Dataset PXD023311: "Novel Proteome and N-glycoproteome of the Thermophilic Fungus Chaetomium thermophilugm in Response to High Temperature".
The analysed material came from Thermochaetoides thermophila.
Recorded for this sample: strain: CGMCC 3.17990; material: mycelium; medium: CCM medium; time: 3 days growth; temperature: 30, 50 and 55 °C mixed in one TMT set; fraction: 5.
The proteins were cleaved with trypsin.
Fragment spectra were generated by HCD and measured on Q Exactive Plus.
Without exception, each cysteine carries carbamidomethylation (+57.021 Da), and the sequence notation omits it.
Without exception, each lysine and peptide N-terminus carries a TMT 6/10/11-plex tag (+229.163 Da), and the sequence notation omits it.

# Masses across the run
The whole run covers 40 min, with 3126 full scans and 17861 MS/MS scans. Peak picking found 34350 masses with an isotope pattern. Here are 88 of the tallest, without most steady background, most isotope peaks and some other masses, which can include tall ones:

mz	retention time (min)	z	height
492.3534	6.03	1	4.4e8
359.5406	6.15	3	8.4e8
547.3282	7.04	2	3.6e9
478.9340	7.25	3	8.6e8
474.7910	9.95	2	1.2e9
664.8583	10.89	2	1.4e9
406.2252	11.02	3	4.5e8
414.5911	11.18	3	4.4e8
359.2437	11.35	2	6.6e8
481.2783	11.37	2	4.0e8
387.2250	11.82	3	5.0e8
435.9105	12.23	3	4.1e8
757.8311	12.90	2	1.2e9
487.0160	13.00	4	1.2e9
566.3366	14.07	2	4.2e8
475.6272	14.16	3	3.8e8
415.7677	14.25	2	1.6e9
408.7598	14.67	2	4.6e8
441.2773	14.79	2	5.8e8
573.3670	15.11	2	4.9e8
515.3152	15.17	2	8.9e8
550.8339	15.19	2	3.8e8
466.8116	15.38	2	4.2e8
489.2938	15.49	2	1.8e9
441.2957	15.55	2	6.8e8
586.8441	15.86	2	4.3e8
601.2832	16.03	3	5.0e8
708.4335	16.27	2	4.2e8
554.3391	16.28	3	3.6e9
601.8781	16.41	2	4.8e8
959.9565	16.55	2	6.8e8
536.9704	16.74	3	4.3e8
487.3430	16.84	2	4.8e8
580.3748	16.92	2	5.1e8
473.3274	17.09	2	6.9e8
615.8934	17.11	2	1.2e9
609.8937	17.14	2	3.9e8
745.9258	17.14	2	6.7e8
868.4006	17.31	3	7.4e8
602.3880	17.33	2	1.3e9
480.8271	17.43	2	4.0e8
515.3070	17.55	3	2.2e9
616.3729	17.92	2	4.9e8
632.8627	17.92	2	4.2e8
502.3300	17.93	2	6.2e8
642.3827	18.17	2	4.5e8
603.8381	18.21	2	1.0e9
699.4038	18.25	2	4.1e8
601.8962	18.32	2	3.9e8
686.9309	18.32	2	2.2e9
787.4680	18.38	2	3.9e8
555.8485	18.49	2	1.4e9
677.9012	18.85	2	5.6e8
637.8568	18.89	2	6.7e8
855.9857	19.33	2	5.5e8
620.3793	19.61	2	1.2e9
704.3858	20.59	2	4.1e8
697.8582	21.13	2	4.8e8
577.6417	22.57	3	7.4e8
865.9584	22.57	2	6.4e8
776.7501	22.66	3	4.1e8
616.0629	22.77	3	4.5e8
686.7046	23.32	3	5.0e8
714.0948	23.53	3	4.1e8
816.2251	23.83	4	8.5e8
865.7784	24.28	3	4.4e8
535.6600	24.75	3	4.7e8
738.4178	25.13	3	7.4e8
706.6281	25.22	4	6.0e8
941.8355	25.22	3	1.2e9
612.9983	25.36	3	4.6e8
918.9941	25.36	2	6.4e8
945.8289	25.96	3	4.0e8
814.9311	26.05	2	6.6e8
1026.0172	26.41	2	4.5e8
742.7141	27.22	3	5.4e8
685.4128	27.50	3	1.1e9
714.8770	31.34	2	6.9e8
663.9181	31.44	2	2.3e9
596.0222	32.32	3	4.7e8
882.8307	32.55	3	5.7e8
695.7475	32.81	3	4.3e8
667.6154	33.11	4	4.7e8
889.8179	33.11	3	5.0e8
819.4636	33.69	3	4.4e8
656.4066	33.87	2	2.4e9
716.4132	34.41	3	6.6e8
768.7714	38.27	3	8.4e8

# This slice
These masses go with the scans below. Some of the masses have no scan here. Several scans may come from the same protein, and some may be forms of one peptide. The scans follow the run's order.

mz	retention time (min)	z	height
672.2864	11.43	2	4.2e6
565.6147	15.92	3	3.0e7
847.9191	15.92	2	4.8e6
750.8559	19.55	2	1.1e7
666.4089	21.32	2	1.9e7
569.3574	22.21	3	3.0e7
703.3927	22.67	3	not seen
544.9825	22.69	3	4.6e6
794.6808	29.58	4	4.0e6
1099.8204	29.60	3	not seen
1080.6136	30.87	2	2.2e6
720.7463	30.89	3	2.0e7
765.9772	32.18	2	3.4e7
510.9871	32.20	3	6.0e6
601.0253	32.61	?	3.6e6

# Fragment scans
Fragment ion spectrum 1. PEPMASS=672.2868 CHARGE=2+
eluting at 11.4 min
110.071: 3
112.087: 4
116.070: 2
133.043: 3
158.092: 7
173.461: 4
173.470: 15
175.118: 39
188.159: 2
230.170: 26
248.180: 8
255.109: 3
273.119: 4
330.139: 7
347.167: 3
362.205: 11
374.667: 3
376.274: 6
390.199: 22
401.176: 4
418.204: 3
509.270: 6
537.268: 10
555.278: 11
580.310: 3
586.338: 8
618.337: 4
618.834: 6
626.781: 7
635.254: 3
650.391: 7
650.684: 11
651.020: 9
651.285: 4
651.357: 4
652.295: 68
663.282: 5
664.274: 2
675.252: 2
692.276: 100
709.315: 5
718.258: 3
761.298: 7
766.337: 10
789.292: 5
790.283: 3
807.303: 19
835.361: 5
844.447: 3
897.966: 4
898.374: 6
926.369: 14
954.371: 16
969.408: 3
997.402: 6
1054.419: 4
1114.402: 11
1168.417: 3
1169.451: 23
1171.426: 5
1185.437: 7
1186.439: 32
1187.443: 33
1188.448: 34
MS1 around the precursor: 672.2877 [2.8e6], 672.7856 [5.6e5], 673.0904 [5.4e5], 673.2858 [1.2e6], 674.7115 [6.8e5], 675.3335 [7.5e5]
Identified fragments: 175.118 y1 +R | 347.167 y3 +GD | 418.204 y4 +A | 635.254 y6 +GC | 692.276 y7 +G | 807.303 y8 +N(deam) | 954.371 y9 +F | 390.199 b1 +C | 537.268 b2 +F | 652.295 b3 +N(deam) | 709.315 b4 +G | 766.337 b5 +G | 926.369 b6 +C | 997.402 b7 +A | 1054.419 b8 +G | 1169.451 b9 +D | 158.092 y1-NH3 | 273.119 y2-NH3 | 330.139 y3-NH3 | 401.176 y4-NH3 | 675.252 y7-NH3 | 789.292 y8-H2O | 790.283 y8-NH3 | 362.205 a1 | 509.270 a2 | 898.374 a6 | 969.408 a7 | 663.282 precursor-H2O++ | 112.087 imm. R-NH3 | 133.043 imm. C(cam) | 230.170 intact tag
Proposed sequence: CFN(deam)GGCAGDR (very strong, 99%)

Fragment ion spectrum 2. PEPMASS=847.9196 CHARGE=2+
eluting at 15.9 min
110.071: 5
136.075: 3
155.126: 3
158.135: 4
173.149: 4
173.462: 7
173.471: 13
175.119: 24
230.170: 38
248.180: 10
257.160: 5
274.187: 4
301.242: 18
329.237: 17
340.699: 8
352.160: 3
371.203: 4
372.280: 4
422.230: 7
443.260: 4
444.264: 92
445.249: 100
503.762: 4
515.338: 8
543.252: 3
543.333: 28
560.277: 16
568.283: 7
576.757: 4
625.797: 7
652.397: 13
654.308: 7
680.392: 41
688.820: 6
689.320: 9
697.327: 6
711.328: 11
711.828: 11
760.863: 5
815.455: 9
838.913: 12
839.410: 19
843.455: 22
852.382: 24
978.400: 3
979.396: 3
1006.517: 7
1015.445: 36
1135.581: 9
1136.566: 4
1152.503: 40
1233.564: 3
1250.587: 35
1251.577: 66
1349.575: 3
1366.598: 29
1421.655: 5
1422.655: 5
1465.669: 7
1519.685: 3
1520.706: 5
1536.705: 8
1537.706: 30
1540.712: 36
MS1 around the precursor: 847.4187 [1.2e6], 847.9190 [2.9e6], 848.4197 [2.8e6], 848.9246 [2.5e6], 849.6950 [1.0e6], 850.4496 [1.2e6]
Identified fragments: 175.119 y1 +R | 274.187 y2 +V | 445.249 y4 +GN | 560.277 y5 +D | 689.320 y6 +E | 852.382 y7 +Y | 1015.445 y8 +Y | 1152.503 y9 +H | 576.757 y9++ | 1251.577 y10 +V | 1366.598 y11 +D | 329.237 b1 +V | 444.264 b2 +D | 543.333 b3 +V | 680.392 b4 +H | 843.455 b5 +Y | 1006.517 b6 +Y | 503.762 b6++ | 568.283 b7++ +E | 1250.587 b8 +D | 625.797 b8++ | 654.308 b9++ +G | 1421.655 b10 +N | 711.328 b10++ | 1520.706 b11 +V | 760.863 b11++ | 257.160 y2-NH3 | 371.203 y3-NH3 | 543.252 y5-NH3 | 1233.564 y10-H2O | 1349.575 y11-NH3 | 301.242 a1 | 515.338 a3 | 652.397 a4 | 815.455 a5 | 838.913 precursor-H2O++ | 839.410 precursor-NH3++ | 352.160 int. DVH | 110.071 imm. H | 136.075 imm. Y | 230.170 intact tag | 711.828 b10++ isotope | 1422.655 b10 isotope
Proposed sequence: VDVHYYEDGNVR (very strong, 99%)

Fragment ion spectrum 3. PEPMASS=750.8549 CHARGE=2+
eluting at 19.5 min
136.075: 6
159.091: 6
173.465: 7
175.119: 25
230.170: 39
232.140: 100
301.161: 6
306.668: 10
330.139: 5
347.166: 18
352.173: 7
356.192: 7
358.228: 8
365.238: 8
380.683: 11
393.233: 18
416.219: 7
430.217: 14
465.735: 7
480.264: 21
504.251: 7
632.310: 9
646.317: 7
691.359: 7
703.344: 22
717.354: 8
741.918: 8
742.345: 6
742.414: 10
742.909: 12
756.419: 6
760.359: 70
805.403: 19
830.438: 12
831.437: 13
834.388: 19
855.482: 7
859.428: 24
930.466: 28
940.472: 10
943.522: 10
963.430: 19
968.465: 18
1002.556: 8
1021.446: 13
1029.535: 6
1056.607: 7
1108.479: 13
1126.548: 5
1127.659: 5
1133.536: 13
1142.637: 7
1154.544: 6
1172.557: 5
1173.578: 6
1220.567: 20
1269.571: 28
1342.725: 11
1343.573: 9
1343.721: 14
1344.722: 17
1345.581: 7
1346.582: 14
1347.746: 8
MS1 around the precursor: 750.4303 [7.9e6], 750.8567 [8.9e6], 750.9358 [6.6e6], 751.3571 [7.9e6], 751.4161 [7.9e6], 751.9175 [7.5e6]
Identified fragments: 175.119 y1 +R | 232.140 y2 +G | 347.166 y3 +N(deam) | 1021.446 y8 | 1108.479 y9 +S | 393.233 b1 +Y | 480.264 b2 +S | 691.359 b4 +PN | 805.403 b5 +N | 968.465 b6 +Y | 1154.544 b7 +W | 1269.571 b8 +N(deam) | 330.139 y3-NH3 | 365.238 a1 | 940.472 a6 | 1126.548 a7 | 742.345 precursor-NH3++ | 136.075 imm. Y | 159.091 imm. W | 230.170 intact tag
Proposed sequence: YSPNNYWN(deam)GR (very strong, 99%)

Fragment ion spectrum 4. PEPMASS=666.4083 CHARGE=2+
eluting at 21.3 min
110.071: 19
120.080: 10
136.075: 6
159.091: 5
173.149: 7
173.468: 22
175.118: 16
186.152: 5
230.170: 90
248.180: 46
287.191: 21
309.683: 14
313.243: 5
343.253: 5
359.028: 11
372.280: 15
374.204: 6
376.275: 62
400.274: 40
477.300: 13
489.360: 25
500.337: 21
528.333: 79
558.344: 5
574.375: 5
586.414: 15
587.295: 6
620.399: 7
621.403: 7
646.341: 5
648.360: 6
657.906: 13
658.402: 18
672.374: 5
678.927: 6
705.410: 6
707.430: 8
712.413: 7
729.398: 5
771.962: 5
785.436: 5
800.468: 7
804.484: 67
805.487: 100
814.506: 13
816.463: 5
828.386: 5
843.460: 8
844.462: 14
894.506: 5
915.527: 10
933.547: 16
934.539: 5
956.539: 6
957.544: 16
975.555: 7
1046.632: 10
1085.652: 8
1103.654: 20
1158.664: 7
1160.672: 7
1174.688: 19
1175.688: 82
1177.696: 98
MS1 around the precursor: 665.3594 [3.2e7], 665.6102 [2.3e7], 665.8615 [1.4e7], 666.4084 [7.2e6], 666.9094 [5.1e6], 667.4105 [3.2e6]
Identified fragments: 376.275 y1 +K | 489.360 y2 +L | 620.399 y3 +M | 707.430 y4 +S | 804.484 y5 +P | 287.191 b1 +G | 400.274 b2 +L | 528.333 b3 +Q | 712.413 b5 +PS | 843.460 b6 +M | 956.539 b7 +L | 372.280 a2 | 500.337 a3 | 230.170 intact tag
Proposed sequence: GLQPSMLK (very strong, 99%)

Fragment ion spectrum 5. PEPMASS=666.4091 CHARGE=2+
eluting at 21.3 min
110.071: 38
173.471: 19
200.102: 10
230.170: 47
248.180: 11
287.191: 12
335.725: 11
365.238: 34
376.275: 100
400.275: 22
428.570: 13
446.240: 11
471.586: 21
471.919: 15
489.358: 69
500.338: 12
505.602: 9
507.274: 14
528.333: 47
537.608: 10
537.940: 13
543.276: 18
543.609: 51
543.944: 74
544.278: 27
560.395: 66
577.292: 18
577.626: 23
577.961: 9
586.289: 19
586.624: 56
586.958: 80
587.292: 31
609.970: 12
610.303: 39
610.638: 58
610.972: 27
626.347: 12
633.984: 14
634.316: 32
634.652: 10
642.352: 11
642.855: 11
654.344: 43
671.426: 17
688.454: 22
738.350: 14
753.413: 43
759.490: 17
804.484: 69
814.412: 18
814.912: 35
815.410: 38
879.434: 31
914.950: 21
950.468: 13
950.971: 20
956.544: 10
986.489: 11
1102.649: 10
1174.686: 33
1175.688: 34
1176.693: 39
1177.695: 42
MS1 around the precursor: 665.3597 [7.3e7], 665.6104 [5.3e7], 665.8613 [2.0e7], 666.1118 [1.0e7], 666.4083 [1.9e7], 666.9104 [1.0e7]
The same precursor as scan 4 and at about the same time. Shared peaks include that scan's b1, b2, b3, b7, y1, y2 and y5.
Identified fragments: 376.275 y1 +K | 489.358 y2 +L | 804.484 y5 +PSM | 287.191 b1 +G | 400.275 b2 +L | 528.333 b3 +Q | 956.544 b7 | 500.338 a3 | 230.170 intact tag
Proposed sequence: GLQPSMLK (very strong, 98%)

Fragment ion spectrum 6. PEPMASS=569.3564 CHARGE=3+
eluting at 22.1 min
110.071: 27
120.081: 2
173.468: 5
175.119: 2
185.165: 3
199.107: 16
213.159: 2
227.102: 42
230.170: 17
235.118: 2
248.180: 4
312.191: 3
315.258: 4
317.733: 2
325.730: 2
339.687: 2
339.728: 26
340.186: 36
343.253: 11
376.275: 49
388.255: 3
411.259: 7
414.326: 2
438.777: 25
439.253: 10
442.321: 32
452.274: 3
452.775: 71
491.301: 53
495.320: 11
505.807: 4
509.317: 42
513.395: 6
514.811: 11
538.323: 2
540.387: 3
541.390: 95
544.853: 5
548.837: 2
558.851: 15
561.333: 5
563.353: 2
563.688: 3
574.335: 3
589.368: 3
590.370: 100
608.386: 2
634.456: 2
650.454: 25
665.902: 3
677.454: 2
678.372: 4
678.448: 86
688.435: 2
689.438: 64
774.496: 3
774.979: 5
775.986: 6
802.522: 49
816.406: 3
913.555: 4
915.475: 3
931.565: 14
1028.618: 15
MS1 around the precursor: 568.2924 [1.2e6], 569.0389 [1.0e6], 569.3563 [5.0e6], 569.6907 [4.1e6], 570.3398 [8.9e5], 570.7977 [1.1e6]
Identified fragments: 376.275 y1 +K | 491.301 y2 +D | 590.370 y3 +V | 689.438 y4 +V | 802.522 y5 +L | 931.565 y6 +E | 1028.618 y7 +P | 514.811 y7++ | 343.253 b1 +I | 442.321 b2 +V | 541.390 b3 +V | 678.448 b4 +H | 339.728 b4++ | 388.255 b5++ +P | 452.775 b6++ +E | 509.317 b7++ +L | 558.851 b8++ +V | 608.386 b9++ +V | 665.902 b10++ +D | 913.555 y6-H2O | 505.807 y7-H2O++ | 574.335 y8-H2O++ | 315.258 a1 | 414.326 a2 | 513.395 a3 | 650.454 a4 | 563.353 precursor-H2O+++ | 563.688 precursor-NH3+++ | 185.165 int. LV-CO | 199.107 int. PE-CO | 213.159 int. LV | 227.102 int. PE | 235.118 int. HP | 340.186 int. PEL | 439.253 int. PELV | 538.323 int. PELVV | 110.071 imm. H | 230.170 intact tag
Proposed sequence: IVVHPELVVDK (very strong, 99%)

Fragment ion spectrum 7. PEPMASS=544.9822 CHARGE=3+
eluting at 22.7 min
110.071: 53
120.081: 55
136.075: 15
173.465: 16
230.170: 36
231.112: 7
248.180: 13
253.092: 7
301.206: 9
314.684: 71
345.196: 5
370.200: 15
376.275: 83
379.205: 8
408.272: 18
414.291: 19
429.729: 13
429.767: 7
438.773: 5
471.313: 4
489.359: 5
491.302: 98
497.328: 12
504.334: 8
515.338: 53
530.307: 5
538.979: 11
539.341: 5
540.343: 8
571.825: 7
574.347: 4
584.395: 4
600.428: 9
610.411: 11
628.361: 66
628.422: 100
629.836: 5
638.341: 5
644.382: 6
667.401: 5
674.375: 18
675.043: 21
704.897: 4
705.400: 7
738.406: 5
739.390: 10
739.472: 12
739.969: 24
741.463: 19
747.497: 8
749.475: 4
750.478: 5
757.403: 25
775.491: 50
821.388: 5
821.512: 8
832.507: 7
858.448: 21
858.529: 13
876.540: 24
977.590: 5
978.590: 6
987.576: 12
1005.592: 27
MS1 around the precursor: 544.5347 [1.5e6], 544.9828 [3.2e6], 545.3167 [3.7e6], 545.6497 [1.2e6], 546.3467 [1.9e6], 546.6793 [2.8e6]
Identified fragments: 376.275 y1 +K | 491.302 y2 +D | 628.361 y3 +H | 314.684 y3++ | 757.403 y4 +E | 379.205 y4++ | 858.448 y5 +T | 429.729 y5++ | 301.206 b1 +A | 414.291 b2 +I | 515.338 b3 +T | 628.422 b4 +L | 775.491 b5 +F | 876.540 b6 +T | 571.825 b8++ +EH | 739.390 y4-H2O | 370.200 y4-H2O++ | 497.328 b3-H2O | 610.411 b4-H2O | 858.529 b6-H2O | 987.576 b7-H2O | 600.428 a4 | 747.497 a5 | 538.979 precursor-H2O+++ | 253.092 int. HD | 110.071 imm. H | 120.081 imm. F | 230.170 intact tag
Proposed sequence: AITLFTEHDK (very strong, 99%)

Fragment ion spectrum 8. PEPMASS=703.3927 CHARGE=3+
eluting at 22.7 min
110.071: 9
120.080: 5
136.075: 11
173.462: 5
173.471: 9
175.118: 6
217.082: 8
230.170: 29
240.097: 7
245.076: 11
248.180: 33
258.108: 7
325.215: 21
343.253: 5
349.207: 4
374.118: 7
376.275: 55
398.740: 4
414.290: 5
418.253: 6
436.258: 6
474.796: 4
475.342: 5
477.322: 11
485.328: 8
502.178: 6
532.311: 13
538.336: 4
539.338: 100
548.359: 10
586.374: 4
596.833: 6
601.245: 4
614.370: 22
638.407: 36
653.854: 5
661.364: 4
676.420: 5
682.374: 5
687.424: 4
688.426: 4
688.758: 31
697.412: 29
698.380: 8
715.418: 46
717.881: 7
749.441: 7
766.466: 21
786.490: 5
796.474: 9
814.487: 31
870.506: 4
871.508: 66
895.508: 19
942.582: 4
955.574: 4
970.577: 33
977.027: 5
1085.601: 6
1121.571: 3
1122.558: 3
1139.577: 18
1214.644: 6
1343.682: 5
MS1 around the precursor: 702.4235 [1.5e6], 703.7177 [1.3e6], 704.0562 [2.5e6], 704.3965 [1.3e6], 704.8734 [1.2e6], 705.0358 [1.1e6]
Identified fragments: 376.275 y1 +K | 539.338 y2 +Y | 638.407 y3 +V | 766.466 y4 +Q | 895.508 y5 +E | 343.253 b1 +L | 414.290 b2 +A | 485.328 b3 +A | 614.370 b4 +E | 715.418 b5 +T | 814.487 b6 +V | 871.508 b7 +G | 970.577 b8 +V | 749.441 y4-NH3 | 1121.571 y7-NH3 | 697.412 b5-H2O | 796.474 b6-H2O | 586.374 a4 | 687.424 a5 | 786.490 a6 | 942.582 a8 | 240.097 int. EQ-H2O | 258.108 int. EQ | 136.075 imm. Y | 230.170 intact tag
Proposed sequence: LAAETVGVNEEQVYK (very strong, 99%)

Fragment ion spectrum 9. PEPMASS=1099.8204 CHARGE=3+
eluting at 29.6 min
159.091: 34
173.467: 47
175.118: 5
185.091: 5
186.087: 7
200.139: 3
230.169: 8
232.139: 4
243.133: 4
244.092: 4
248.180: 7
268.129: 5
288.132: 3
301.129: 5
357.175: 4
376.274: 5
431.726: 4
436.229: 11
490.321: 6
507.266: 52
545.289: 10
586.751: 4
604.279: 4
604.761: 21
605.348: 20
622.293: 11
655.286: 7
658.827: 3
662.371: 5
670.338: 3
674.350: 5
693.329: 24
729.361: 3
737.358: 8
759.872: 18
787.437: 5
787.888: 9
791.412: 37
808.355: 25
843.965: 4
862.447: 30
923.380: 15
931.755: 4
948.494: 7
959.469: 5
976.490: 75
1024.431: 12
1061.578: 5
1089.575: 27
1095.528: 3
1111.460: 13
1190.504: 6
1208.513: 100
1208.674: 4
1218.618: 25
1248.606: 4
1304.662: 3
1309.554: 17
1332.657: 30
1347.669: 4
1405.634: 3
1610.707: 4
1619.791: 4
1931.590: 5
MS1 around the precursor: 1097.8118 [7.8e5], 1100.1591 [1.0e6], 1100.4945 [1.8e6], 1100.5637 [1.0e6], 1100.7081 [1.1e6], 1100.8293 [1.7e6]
Identified fragments: no assignments
Proposed sequence: none found

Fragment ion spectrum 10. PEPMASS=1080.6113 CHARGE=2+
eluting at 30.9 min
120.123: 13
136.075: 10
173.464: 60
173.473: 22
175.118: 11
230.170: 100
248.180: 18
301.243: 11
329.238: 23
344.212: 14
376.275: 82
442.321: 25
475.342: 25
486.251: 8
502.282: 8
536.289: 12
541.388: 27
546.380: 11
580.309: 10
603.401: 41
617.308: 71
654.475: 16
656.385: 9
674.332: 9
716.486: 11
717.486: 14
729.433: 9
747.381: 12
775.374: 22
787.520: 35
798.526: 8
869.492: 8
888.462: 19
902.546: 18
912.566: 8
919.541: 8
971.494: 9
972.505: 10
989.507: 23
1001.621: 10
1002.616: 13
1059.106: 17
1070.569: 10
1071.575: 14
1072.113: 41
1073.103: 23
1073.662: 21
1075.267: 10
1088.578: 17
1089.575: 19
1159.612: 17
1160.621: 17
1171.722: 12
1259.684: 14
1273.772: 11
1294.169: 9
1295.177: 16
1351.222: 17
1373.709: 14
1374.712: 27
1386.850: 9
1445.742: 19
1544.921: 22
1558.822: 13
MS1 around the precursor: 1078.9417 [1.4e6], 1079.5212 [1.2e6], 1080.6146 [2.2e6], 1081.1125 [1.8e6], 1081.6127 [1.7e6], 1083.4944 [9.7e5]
Identified fragments: 376.275 y1 +K | 475.342 y2 +V | 546.380 y3 +A | 603.401 y4 +G | 716.486 y5 +I | 787.520 y6 +A | 902.546 y7 +D | 1001.621 y8 +V | 1171.722 y10 +VA | 344.212 b1 +N | 502.282 b3 +GT | 617.308 b4 +D | 674.332 b5 +G | 775.374 b6 +T | 888.462 b7 +L | 989.507 b8 +T | 1088.578 b9 +V | 1159.612 b10 +A | 1373.709 b12 +VD | 971.494 b8-H2O | 1070.569 b9-H2O | 747.381 a6 | 230.170 intact tag | 972.505 b8-H2O isotope | 1089.575 b9 isotope | 1160.621 b10 isotope
Proposed sequence: NGTDGTLTVAVDAIGAVK (very strong, 99%)

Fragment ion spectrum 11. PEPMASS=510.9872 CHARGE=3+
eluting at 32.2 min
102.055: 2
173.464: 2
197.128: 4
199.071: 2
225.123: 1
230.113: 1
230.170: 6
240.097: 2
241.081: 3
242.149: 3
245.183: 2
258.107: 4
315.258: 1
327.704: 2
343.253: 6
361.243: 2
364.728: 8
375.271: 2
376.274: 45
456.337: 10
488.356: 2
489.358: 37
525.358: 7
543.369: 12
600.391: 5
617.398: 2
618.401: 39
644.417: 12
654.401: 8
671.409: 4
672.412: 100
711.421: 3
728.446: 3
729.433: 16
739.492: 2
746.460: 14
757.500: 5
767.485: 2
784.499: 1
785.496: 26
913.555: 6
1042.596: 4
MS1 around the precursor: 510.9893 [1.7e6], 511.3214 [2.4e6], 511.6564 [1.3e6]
Identified fragments: 376.274 y1 +K | 489.358 y2 +L | 245.183 y2++ | 618.401 y3 +E | 746.460 y4 +Q | 343.253 b1 +L | 456.337 b2 +L | 543.369 b3 +S | 672.412 b4 +E | 785.496 b5 +I | 913.555 b6 +Q | 1042.596 b7 +E | 600.391 y3-H2O | 728.446 y4-H2O | 729.433 y4-NH3 | 364.728 y4-H2O++ | 525.358 b3-H2O | 654.401 b4-H2O | 767.485 b5-H2O | 315.258 a1 | 644.417 a4 | 757.500 a5 | 230.113 int. QE-CO | 240.097 int. QE-H2O | 242.149 int. IQ | 258.107 int. QE | 102.055 imm. E | 230.170 intact tag
Proposed sequence: LLSEIQELK (very strong, 99%)

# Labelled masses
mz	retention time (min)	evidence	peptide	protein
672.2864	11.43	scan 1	CFN(deam)GGCAGDR	Ubiquitin carboxyl-terminal hydrolase (G0S9W4)
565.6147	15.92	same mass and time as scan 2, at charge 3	VDVHYYEDGNVR	CTHT_0041430
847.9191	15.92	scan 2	VDVHYYEDGNVR	CTHT_0041430
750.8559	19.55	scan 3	YSPNNYWN(deam)GR	CTHT_0041430
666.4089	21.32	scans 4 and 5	GLQPSMLK	Ubiquitin carboxyl-terminal hydrolase (G0S9W4)
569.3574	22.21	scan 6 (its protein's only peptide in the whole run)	IVVHPELVVDK	Endoplasmic reticulum-Golgi intermediate compartment protein (G0SBS5) (rests on one peptide)
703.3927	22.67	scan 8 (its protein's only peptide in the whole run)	LAAETVGVNEEQVYK	Thioredoxin-like fold domain-containing protein (G0SBX0) (rests on one peptide)
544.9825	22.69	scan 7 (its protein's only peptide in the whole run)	AITLFTEHDK	RNA helicase (G0S9V9) (rests on one peptide)
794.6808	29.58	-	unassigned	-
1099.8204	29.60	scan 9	unassigned	-
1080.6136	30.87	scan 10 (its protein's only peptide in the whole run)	NGTDGTLTVAVDAIGAVK	Phospho-2-dehydro-3-deoxyheptonate aldolase (G0SES1) (rests on one peptide)
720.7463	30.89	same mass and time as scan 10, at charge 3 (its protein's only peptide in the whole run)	NGTDGTLTVAVDAIGAVK	Phospho-2-dehydro-3-deoxyheptonate aldolase (G0SES1) (rests on one peptide)
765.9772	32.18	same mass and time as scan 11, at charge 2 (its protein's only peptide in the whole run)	LLSEIQELK	TOG domain-containing protein (G0S3A7) (rests on one peptide)
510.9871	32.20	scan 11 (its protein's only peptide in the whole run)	LLSEIQELK	TOG domain-containing protein (G0S3A7) (rests on one peptide)
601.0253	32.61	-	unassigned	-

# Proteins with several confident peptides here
- Scans 1, 4 and 5: 2 peptides of Ubiquitin carboxyl-terminal hydrolase (CTHT_0047410, G0S9W4, Chaetomium thermophilum). These scans cover residues 44-53 and 382-389 of its 774 residues.
- Scans 2 and 3: 2 peptides of F-actin-capping protein subunit alpha (CTHT_0041430, P9WF01, Chaetomium thermophilum). These scans cover residues 154-163 and 183-194 of its 274 residues.